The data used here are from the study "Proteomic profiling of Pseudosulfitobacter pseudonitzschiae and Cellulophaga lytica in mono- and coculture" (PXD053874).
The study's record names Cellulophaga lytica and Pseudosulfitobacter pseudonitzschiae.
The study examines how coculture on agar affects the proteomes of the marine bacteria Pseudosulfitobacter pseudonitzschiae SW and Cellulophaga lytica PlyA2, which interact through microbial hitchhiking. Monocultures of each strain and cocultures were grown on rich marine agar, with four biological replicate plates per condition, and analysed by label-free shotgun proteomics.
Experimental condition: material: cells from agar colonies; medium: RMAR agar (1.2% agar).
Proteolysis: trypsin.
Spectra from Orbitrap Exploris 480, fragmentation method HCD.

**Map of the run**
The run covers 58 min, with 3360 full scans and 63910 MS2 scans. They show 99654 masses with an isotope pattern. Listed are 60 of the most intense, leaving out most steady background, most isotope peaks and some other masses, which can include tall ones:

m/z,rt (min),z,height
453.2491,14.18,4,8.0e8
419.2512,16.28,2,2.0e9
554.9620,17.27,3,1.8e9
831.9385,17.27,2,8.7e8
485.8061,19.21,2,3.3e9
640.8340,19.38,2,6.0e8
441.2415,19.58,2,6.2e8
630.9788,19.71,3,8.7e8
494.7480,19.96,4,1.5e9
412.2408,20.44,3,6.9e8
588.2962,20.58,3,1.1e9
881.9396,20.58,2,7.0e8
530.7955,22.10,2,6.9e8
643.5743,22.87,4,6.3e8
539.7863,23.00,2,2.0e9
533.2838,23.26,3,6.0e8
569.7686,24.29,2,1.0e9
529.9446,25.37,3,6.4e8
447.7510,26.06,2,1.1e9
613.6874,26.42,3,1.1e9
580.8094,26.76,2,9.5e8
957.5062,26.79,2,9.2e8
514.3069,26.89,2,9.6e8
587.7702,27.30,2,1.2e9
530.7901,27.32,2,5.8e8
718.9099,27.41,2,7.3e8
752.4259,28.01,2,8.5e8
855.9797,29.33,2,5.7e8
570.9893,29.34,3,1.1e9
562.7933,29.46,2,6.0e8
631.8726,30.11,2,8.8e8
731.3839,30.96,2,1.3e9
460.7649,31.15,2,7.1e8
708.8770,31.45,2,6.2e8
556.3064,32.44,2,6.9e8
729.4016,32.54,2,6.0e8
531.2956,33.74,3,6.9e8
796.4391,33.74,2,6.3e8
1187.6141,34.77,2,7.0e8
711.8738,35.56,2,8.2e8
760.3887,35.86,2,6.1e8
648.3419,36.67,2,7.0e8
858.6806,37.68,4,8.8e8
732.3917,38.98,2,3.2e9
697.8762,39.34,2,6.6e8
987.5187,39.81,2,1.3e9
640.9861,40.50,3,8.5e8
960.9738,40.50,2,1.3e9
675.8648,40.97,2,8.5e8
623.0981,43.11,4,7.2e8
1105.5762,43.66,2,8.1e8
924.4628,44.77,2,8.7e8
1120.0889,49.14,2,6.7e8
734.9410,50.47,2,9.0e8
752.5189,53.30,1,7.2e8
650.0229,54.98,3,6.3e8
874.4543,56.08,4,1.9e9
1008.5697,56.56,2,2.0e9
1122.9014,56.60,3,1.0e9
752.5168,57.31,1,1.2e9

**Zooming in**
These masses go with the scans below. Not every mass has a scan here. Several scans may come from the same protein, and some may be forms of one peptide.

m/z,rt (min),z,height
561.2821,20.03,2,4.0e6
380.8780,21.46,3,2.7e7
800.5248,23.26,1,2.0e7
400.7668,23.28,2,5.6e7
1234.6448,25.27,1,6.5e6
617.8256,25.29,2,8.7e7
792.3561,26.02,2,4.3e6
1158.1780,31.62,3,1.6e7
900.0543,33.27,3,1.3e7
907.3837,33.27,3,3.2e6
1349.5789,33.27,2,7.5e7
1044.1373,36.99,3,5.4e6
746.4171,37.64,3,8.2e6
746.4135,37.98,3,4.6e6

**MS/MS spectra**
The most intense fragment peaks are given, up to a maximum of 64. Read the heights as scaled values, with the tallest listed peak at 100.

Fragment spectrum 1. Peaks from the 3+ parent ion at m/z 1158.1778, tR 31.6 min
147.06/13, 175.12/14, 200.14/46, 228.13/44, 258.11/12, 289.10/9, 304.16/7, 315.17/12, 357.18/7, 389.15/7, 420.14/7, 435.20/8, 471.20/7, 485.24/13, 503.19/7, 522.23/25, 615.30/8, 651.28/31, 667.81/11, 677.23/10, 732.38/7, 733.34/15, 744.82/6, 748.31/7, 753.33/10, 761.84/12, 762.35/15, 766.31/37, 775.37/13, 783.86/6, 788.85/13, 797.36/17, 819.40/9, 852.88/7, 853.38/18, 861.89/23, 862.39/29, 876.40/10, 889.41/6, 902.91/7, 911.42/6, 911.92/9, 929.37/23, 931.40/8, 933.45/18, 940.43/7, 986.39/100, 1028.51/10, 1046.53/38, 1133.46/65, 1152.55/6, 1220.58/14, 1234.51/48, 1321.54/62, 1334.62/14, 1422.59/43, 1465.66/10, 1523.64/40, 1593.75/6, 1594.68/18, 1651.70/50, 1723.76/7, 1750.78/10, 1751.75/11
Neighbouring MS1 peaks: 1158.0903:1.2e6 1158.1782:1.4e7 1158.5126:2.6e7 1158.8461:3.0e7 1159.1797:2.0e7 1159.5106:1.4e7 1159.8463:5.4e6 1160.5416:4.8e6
Top hit: NLSC[+71.0371]TGKGTIC[+71.0371]NMGAEVGATTSTFGYDESMER (prob. 0.90)
Source protein: Aconitate hydratase A (Celly_0466, F0R9H9)
Explained peaks: 175.12 -> y1, 200.14 -> a2, 228.13 -> b2, 258.11 -> int(GAE), 289.10 -> int(C[+71.0371]N), 304.16 -> y2, 315.17 -> b3, 357.18 -> int(GAEV), 420.14 -> int(C[+71.0371]NM), 435.20 -> y3, 471.20 -> b4-H2O, 522.23 -> y4, 651.28 -> y5, 667.81 -> b12++, 733.34 -> b13++, 753.33 -> b14-NH3++, 761.84 -> b14++, 762.35 -> b14++ M+1, 766.31 -> y6, 775.37 -> b7, 788.85 -> b15-NH3++, 797.36 -> b15++, 852.88 -> b16-H2O++, 853.38 -> b16-NH3++, 861.89 -> b16++, 862.39 -> b16++ M+1, 902.91 -> b17-NH3++, 911.42 -> b17++, 911.92 -> b17++ M+1, 929.37 -> y7, 933.45 -> b9, 986.39 -> y8, 1028.51 -> b10-H2O, 1046.53 -> b10, 1133.46 -> y9, 1220.58 -> b11, 1234.51 -> y10, 1321.54 -> y11, 1334.62 -> b12, 1422.59 -> y12, 1465.66 -> b13, 1523.64 -> y13, 1594.68 -> y14, 1651.70 -> y15

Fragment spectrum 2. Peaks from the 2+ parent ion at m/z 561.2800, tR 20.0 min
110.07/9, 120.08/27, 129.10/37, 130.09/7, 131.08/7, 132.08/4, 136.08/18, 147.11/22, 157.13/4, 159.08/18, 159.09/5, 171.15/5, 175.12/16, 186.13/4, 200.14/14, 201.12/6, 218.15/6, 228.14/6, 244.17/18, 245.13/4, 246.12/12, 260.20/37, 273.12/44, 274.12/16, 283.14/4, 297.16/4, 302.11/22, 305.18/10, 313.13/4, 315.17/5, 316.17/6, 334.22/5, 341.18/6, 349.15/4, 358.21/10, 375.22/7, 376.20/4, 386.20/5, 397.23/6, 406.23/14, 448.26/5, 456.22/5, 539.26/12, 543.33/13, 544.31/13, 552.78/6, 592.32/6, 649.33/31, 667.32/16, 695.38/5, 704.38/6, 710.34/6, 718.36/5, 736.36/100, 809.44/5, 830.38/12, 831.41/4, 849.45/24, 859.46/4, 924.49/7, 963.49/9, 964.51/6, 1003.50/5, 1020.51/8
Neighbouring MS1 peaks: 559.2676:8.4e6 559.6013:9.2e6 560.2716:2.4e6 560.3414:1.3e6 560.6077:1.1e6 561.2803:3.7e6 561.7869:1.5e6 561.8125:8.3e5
Top hit: TGNISGWTSAK (prob. 0.90)
Source protein: Aconitate hydratase A (Celly_0466, F0R9H9)
Explained peaks: 129.10 -> y1-H2O, 130.09 -> y1-NH3, 131.08 -> a2, 147.11 -> y1, 159.08 -> b2, 159.09 -> W immonium, 200.14 -> y2-H2O, 201.12 -> y2-NH3, 218.15 -> y2, 228.14 -> int(NI), 245.13 -> a3, 273.12 -> b3, 305.18 -> y3, 358.21 -> a4, 386.20 -> b4, 406.23 -> y4, 649.33 -> y6, 736.36 -> y7, 849.45 -> y8, 963.49 -> y9, 1020.51 -> y10

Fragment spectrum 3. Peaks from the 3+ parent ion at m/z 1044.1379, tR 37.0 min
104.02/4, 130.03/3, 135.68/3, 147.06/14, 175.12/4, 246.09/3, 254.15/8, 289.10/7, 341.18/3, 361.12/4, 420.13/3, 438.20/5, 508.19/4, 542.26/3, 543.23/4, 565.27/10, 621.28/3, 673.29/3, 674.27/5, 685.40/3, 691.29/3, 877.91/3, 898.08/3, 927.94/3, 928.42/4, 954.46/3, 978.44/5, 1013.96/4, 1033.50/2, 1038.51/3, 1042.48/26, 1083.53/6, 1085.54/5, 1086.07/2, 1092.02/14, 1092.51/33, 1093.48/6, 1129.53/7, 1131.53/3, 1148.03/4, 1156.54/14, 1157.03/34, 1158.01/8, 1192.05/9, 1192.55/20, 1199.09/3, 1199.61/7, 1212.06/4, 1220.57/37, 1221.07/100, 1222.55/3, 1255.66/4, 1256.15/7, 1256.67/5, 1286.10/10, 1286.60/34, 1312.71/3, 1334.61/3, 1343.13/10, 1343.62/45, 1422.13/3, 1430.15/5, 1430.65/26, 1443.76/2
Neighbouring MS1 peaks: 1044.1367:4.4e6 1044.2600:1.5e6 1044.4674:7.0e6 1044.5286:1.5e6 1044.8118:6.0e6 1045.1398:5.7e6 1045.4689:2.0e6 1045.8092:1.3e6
Top hit: GTIC[+71.0371]NMGAEVGATTSTFGYDESMERYLR (prob. 0.90)
Source protein: Aconitate hydratase A (Celly_0466, F0R9H9)
Explained peaks: 175.12 -> y1, 254.15 -> b3-H2O, 542.26 -> y8++, 543.23 -> b5-NH3, 673.29 -> b6-H2O, 674.27 -> b6-NH3, 691.29 -> b6, 978.44 -> y16++, 1013.96 -> y17++, 1042.48 -> y18++, 1083.53 -> y8, 1092.02 -> y19++, 1148.03 -> y20-NH3++, 1156.54 -> y20++, 1157.03 -> y20++ M+1, 1192.05 -> y21++, 1192.55 -> y21++ M+1, 1212.06 -> y22-NH3++, 1220.57 -> y22++, 1221.07 -> y22++ M+1, 1286.10 -> y23++, 1334.61 -> y24-NH3++, 1343.62 -> y10-H2O

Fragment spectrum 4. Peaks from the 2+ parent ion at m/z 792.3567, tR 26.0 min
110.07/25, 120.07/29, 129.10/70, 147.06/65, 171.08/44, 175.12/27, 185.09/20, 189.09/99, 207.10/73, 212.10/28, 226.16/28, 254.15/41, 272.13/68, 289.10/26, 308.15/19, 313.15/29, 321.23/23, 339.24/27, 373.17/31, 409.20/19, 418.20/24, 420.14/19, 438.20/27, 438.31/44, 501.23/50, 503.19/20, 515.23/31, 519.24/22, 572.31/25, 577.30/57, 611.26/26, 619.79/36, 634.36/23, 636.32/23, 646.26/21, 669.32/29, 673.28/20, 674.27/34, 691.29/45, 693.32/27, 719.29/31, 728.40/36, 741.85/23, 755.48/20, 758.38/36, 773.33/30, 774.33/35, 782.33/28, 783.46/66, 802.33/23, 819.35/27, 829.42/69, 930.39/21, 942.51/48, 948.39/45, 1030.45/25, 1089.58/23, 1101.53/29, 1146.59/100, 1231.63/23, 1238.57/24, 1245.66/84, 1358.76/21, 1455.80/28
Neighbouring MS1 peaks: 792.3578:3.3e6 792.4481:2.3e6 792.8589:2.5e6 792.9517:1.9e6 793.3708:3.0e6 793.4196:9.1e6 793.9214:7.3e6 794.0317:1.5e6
Top hit: GTIC[+71.0371]NMGAEVGATTST (prob. 0.90)
Source protein: Aconitate hydratase A (Celly_0466, F0R9H9)
Explained peaks: 120.07 -> y1, 189.09 -> y2-H2O, 207.10 -> y2, 254.15 -> b3-H2O, 308.15 -> y3, 409.20 -> y4, 420.14 -> int(C[+71.0371]NM), 519.24 -> y6-H2O, 636.32 -> y7, 673.28 -> b6-H2O, 674.27 -> b6-NH3, 691.29 -> b6, 802.33 -> b8-NH3, 819.35 -> b8, 930.39 -> b9-H2O, 948.39 -> b9, 1030.45 -> b10-NH3

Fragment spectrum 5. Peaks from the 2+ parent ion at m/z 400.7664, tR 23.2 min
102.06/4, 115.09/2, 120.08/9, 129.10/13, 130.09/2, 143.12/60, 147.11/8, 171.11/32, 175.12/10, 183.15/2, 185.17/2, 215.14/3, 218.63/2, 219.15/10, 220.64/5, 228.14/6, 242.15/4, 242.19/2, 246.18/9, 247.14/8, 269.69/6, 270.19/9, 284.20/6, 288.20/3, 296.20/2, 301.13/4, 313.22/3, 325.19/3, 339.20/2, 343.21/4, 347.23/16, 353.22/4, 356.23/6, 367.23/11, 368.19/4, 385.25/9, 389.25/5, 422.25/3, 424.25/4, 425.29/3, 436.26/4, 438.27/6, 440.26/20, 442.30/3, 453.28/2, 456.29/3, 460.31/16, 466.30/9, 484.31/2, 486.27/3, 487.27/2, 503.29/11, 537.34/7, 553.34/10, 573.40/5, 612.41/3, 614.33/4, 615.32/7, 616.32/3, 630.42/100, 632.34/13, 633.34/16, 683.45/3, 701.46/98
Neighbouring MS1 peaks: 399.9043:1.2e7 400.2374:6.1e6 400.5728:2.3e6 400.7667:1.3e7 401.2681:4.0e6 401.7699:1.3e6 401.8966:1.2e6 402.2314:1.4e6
Top hit: VAGILTVK (prob. 0.99)
Source protein: Aconitate hydratase A (Celly_0466, F0R9H9)
Explained peaks: 129.10 -> y1-H2O, 130.09 -> y1-NH3, 143.12 -> a2, 147.11 -> y1, 171.11 -> b2, 215.14 -> int(LT), 228.14 -> b3, 242.15 -> int(AGI), 246.18 -> y2, 284.20 -> int(GIL), 347.23 -> y3, 385.25 -> int(GILT), 442.30 -> y4-H2O, 460.31 -> y4, 537.34 -> b6-H2O, 573.40 -> y5, 612.41 -> y6-H2O, 630.42 -> y6, 683.45 -> y7-H2O, 701.46 -> y7

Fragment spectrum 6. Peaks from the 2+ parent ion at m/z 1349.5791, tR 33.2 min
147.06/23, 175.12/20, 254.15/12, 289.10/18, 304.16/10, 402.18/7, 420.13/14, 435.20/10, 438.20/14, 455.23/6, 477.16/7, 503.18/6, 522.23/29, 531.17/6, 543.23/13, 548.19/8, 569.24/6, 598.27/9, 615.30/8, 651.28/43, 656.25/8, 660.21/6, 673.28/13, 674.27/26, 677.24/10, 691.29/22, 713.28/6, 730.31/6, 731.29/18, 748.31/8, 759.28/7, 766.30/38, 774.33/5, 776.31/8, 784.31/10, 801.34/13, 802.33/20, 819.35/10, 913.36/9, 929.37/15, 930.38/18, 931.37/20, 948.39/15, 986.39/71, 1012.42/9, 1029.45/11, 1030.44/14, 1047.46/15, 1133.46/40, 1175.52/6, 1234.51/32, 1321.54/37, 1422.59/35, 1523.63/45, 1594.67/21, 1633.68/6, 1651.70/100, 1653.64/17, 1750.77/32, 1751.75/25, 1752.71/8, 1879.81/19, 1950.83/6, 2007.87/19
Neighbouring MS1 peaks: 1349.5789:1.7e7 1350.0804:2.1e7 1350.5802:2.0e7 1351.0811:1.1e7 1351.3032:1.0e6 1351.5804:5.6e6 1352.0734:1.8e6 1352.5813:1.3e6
Compared with scan 3, the neutral mass is about 432.25 Da lighter. The peaks in common include that scan's b6 and y1. Moved by the same mass: that scan's y8 to 651.28 (y5 here).
Top hit: GTIC[+71.0371]NMGAEVGATTSTFGYDESMER (prob. 0.90)
Source protein: Aconitate hydratase A (Celly_0466, F0R9H9)
Explained peaks: 175.12 -> y1, 254.15 -> b3-H2O, 289.10 -> int(C[+71.0371]N), 304.16 -> y2, 402.18 -> int(IC[+71.0371]N), 420.13 -> int(C[+71.0371]NM), 435.20 -> y3, 477.16 -> int(C[+71.0371]NMG), 522.23 -> y4, 651.28 -> y5, 673.28 -> b6-H2O, 674.27 -> b6-NH3, 691.29 -> b6, 730.31 -> b7-H2O, 731.29 -> b7-NH3, 748.31 -> b7, 766.30 -> y6, 801.34 -> b8-H2O, 802.33 -> b8-NH3, 819.35 -> b8, 929.37 -> y7, 930.38 -> b9-H2O, 931.37 -> b9-NH3, 948.39 -> b9, 986.39 -> y8, 1029.45 -> b10-H2O, 1030.44 -> b10-NH3, 1047.46 -> b10, 1133.46 -> y9, 1175.52 -> b12, 1234.51 -> y10, 1321.54 -> y11, 1422.59 -> y12, 1523.63 -> y13, 1594.67 -> y14, 1633.68 -> y15-H2O, 1651.70 -> y15, 1750.77 -> y16, 1879.81 -> y17, 1950.83 -> y18, 2007.87 -> y19

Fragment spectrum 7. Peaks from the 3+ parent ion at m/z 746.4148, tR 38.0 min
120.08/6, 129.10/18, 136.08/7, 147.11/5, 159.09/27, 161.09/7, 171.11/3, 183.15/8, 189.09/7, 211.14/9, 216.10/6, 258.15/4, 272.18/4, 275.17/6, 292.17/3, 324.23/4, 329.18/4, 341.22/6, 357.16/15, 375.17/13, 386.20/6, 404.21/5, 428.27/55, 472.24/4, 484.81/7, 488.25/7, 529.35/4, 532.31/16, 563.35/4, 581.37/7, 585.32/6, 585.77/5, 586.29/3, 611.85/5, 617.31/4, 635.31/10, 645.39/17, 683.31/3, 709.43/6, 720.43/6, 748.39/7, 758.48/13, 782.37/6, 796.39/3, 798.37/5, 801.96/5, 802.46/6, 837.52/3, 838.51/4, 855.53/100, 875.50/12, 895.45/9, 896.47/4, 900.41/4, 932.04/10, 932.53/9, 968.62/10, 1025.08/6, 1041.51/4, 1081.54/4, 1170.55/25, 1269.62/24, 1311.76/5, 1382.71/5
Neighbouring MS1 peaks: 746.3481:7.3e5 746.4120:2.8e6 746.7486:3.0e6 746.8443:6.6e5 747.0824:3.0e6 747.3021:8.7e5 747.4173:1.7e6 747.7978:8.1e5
Top hit: VAGILTVKGGTGAIVEYFGEGAK (prob. 0.90)
Source protein: Aconitate hydratase A (Celly_0466, F0R9H9)
Explained peaks: 120.08 -> F immonium, 129.10 -> y1-H2O, 136.08 -> Y immonium, 147.11 -> y1, 171.11 -> b2, 258.15 -> y3-NH3, 275.17 -> y3, 341.22 -> b4, 386.20 -> y4-H2O, 404.21 -> y4, 900.41 -> y8

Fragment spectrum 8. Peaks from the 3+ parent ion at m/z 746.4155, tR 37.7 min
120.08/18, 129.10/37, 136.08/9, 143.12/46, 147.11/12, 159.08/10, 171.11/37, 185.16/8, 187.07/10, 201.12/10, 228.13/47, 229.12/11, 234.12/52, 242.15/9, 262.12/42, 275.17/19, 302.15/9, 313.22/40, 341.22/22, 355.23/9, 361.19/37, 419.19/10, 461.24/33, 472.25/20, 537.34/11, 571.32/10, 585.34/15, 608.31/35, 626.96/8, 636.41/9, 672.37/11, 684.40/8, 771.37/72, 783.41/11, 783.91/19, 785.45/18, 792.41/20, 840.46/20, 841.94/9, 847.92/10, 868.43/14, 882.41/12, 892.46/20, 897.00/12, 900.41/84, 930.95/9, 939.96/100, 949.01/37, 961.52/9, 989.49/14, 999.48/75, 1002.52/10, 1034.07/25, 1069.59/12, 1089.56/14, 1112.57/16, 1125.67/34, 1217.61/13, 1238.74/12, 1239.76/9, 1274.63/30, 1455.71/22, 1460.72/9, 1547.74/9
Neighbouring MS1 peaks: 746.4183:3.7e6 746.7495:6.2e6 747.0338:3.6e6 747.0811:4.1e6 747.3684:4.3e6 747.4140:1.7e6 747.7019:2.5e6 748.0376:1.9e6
The same precursor as scan 7 and at about the same time. Recurring here: that scan's b2, b4, y1, y3 and y8.
Top hit: VAGILTVKGGTGAIVEYFGEGAK (prob. 0.99)
Source protein: Aconitate hydratase A (Celly_0466, F0R9H9)
Explained peaks: 120.08 -> F immonium, 129.10 -> y1-H2O, 136.08 -> Y immonium, 143.12 -> a2, 147.11 -> y1, 159.08 -> int(GT), 171.11 -> b2, 187.07 -> int(GE), 201.12 -> y2-NH3, 228.13 -> b3, 229.12 -> int(VE), 242.15 -> int(AGI), 275.17 -> y3, 313.22 -> a4, 341.22 -> b4, 355.23 -> int(AGIL), 461.24 -> y5, 537.34 -> b6-H2O, 608.31 -> y6, 636.41 -> b7-H2O, 771.37 -> y7, 783.41 -> y16-H2O++, 783.91 -> y16-H2O++ M+1, 792.41 -> y16++, 841.94 -> y17++, 882.41 -> y8-H2O, 892.46 -> y18++, 900.41 -> y8, 949.01 -> y19++, 999.48 -> y9, 1034.07 -> y21++, 1112.57 -> y10, 1125.67 -> b13, 1238.74 -> b14, 1455.71 -> y15

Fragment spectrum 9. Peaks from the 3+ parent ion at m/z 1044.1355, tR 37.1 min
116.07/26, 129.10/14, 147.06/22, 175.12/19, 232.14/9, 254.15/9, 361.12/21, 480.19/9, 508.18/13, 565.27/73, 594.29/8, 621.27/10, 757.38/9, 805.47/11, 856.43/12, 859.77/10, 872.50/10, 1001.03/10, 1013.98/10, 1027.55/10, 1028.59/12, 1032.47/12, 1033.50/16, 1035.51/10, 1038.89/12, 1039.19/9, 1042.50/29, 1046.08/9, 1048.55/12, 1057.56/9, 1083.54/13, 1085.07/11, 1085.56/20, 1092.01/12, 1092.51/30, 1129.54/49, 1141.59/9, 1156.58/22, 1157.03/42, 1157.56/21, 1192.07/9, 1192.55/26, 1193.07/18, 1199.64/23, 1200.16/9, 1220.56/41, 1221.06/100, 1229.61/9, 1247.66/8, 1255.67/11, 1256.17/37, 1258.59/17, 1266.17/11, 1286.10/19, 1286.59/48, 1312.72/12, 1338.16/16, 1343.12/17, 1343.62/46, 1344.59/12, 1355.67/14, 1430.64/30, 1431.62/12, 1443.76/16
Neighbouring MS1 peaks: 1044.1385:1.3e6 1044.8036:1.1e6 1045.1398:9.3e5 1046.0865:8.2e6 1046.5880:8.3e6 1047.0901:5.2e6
The same precursor as scan 3 and at about the same time. The peaks in common include scan 3's y1, y8, y17++, y18++, y19++, y21++, y22++ and y23++.
Top hit: GTIC[+71.0371]NMGAEVGATTSTFGYDESMERYLR (prob. 0.90)
Source protein: Aconitate hydratase A (Celly_0466, F0R9H9)
Explained peaks: 175.12 -> y1, 254.15 -> b3-H2O, 1013.98 -> y17++, 1033.50 -> y18-H2O++, 1042.50 -> y18++, 1083.54 -> y8, 1092.01 -> y19++, 1192.07 -> y21++, 1220.56 -> y22++, 1221.06 -> y22++ M+1, 1258.59 -> b13-H2O, 1286.10 -> y23++, 1286.59 -> y23++ M+1, 1343.12 -> y24++, 1343.62 -> y10-H2O, 1344.59 -> y10-NH3

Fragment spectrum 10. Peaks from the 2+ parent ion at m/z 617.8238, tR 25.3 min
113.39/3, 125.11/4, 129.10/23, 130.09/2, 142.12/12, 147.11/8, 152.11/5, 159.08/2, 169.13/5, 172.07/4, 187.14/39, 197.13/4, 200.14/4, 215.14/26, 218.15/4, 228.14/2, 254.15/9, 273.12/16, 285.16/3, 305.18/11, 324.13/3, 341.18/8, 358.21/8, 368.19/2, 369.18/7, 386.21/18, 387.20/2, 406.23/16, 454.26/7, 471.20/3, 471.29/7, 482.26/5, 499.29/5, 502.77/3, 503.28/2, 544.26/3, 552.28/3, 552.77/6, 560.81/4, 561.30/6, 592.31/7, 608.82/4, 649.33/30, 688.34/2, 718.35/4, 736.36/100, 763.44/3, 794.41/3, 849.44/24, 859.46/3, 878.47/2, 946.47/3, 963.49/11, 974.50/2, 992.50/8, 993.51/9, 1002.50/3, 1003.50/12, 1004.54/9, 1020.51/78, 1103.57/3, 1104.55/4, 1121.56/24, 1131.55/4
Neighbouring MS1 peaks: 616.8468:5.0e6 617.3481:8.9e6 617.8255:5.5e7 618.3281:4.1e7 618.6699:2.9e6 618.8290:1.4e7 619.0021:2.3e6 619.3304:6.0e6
Relative to scan 2, this peptide measures about 113.09 Da heavier. Shared peaks include scan 2's y2, y3, y4, y6, y7, y8, y9 and y10. Moved by the same mass: that scan's b3 to 386.21 (b4 here), b4 to 499.29 (b5 here).
Top hit: LTGNISGWTSAK (prob. 0.99)
Source protein: Aconitate hydratase A (Celly_0466, F0R9H9)
Explained peaks: 129.10 -> y1-H2O, 130.09 -> y1-NH3, 147.11 -> y1, 159.08 -> int(TG), 172.07 -> int(GN), 187.14 -> a2, 197.13 -> b2-H2O, 200.14 -> y2-H2O, 215.14 -> b2, 218.15 -> y2, 228.14 -> int(NI), 254.15 -> b3-H2O, 273.12 -> int(TGN), 285.16 -> int(GNI), 305.18 -> y3, 358.21 -> a4, 368.19 -> b4-H2O, 369.18 -> b4-NH3, 386.21 -> b4, 406.23 -> y4, 471.29 -> a5, 482.26 -> b5-NH3, 499.29 -> b5, 552.28 -> y11-H2O++, 552.77 -> y11-NH3++, 592.31 -> y5, 608.82 -> parent-H2O++, 649.33 -> y6, 718.35 -> y7-H2O, 736.36 -> y7, 849.44 -> y8, 946.47 -> y9-NH3, 963.49 -> y9, 1002.50 -> y10-H2O, 1020.51 -> y10, 1121.56 -> y11

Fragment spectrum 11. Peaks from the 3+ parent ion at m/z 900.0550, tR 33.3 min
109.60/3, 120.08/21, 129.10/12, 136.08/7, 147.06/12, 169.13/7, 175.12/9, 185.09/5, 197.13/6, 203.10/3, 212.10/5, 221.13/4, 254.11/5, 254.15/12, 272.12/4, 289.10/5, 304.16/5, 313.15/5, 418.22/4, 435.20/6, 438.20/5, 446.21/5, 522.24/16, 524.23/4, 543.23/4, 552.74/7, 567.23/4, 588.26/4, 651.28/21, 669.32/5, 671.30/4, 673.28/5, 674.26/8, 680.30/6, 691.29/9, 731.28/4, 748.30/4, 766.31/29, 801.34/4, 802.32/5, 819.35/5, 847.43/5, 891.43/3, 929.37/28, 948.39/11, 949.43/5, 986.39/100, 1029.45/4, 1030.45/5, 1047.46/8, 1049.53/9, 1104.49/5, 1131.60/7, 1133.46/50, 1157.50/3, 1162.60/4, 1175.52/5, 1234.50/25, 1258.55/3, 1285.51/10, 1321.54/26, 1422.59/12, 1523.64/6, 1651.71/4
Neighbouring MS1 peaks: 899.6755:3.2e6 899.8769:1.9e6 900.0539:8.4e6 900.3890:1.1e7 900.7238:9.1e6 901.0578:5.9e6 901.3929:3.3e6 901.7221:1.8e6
Same neutral mass as scan 6, at another charge and at about the same time. Shared peaks include that scan's y6, y7, y8, y9, y10, y11, y12 and y13.
Top hit: GTIC[+71.0371]NMGAEVGATTSTFGYDESMER (prob. 0.90)
Source protein: Aconitate hydratase A (Celly_0466, F0R9H9)
Explained peaks: 120.08 -> F immonium, 136.08 -> Y immonium, 175.12 -> y1, 185.09 -> int(TT-H2O), 203.10 -> int(TT), 254.15 -> b3-H2O, 289.10 -> int(C[+71.0371]N), 304.16 -> y2, 418.22 -> a4, 435.20 -> y3, 446.21 -> b4, 522.24 -> y4, 567.23 -> y9++, 651.28 -> y5, 673.28 -> b6-H2O, 674.26 -> b6-NH3, 691.29 -> b6, 731.28 -> b7-NH3, 766.31 -> y6, 801.34 -> b8-H2O, 802.32 -> b8-NH3, 819.35 -> b8, 929.37 -> y7, 948.39 -> b9, 986.39 -> y8, 1029.45 -> b10-H2O, 1030.45 -> b10-H2O M+1, 1047.46 -> b10, 1104.49 -> b11, 1133.46 -> y9, 1175.52 -> b12, 1234.50 -> y10, 1258.55 -> b13-H2O, 1321.54 -> y11, 1422.59 -> y12, 1523.64 -> y13

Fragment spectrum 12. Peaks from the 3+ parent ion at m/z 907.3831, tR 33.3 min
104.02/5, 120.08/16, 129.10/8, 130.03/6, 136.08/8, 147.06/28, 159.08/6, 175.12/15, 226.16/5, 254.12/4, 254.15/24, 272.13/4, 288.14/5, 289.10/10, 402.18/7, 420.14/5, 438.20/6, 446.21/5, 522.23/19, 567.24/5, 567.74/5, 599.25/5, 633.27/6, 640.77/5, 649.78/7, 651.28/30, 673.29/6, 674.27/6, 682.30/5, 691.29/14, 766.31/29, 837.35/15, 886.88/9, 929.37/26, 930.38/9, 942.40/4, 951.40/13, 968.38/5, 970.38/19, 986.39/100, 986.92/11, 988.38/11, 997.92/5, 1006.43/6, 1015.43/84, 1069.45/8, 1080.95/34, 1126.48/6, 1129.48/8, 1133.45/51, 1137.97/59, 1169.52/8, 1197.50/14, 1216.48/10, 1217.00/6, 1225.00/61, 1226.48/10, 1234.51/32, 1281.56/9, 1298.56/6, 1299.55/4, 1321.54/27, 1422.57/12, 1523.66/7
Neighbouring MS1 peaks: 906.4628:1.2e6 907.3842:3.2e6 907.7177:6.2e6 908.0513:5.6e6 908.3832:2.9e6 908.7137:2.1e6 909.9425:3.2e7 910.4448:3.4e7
Top hit: GTIC[Propionamide]NMGAEVGATTSTFGYDESMER with a sodium ion in place of a proton (+21.982 Da); the site is not settled (prob. 0.40)
Source protein: Aconitate hydratase A (Celly_0466, F0R9H9), if the peptide is right
Explained peaks: 120.08 -> F immonium, 136.08 -> Y immonium, 159.08 -> b2, 175.12 -> y1, 254.15 -> b3-H2O, 288.14 -> int(IC[+71.0371]), 289.10 -> int(C[+71.0371]N), 402.18 -> int(IC[+71.0371]N), 420.14 -> int(C[+71.0371]NM), 446.21 -> b4, 522.23 -> y4, 567.24 -> y9++, 567.74 -> y9++ M+1, 633.27 -> y5-H2O, 651.28 -> y5, 673.29 -> b6-H2O, 674.27 -> b6-NH3, 691.29 -> b6, 766.31 -> y6, 929.37 -> y7, 942.40 -> y17-H2O++, 951.40 -> y17++, 968.38 -> y8-H2O, 970.38 -> b9, 986.39 -> y8, 986.92 -> y18++, 1006.43 -> y19-H2O++, 1015.43 -> y19++, 1069.45 -> b10, 1080.95 -> y20++, 1126.48 -> b11, 1133.45 -> y9, 1137.97 -> y21++, 1169.52 -> a12, 1197.50 -> b12, 1225.00 -> y22++, 1234.51 -> y10, 1281.56 -> y23++, 1298.56 -> b13, 1321.54 -> y11, 1422.57 -> y12, 1523.66 -> y13

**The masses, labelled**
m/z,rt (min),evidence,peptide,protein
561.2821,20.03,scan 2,TGNISGWTSAK,Aconitate hydratase A (F0R9H9)
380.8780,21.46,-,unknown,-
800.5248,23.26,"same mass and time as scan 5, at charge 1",VAGILTVK,Aconitate hydratase A (F0R9H9)
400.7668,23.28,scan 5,VAGILTVK,Aconitate hydratase A (F0R9H9)
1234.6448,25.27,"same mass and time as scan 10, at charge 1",LTGNISGWTSAK,Aconitate hydratase A (F0R9H9)
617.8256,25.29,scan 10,LTGNISGWTSAK,Aconitate hydratase A (F0R9H9)
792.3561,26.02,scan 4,GTIC[+71.0371]NMGAEVGATTST,Aconitate hydratase A (F0R9H9)
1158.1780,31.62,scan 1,NLSC[+71.0371]TGKGTIC[+71.0371]NMGAEVGATTSTFGYDESMER,Aconitate hydratase A (F0R9H9)
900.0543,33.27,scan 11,GTIC[+71.0371]NMGAEVGATTSTFGYDESMER,Aconitate hydratase A (F0R9H9)
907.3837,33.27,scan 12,"GTIC[Propionamide]NMGAEVGATTSTFGYDESMER and a sodium ion in place of a proton (+21.982 Da), position not fixed by the fragments (only a guess)","Aconitate hydratase A (F0R9H9), if the peptide is right"
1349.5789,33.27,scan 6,GTIC[+71.0371]NMGAEVGATTSTFGYDESMER,Aconitate hydratase A (F0R9H9)
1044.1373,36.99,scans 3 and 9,GTIC[+71.0371]NMGAEVGATTSTFGYDESMERYLR,Aconitate hydratase A (F0R9H9)
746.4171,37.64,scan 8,VAGILTVKGGTGAIVEYFGEGAK,Aconitate hydratase A (F0R9H9)
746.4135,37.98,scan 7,VAGILTVKGGTGAIVEYFGEGAK,Aconitate hydratase A (F0R9H9)

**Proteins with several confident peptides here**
- Scans 1, 2, 3, 4, 5, 6, 7, 8, 9, 10 and 11: 8 peptides of Aconitate hydratase A (Celly_0466, F0R9H9). These scans cover residues 202-213 and 219-276 of its 755 residues. Scan 12 may belong here too.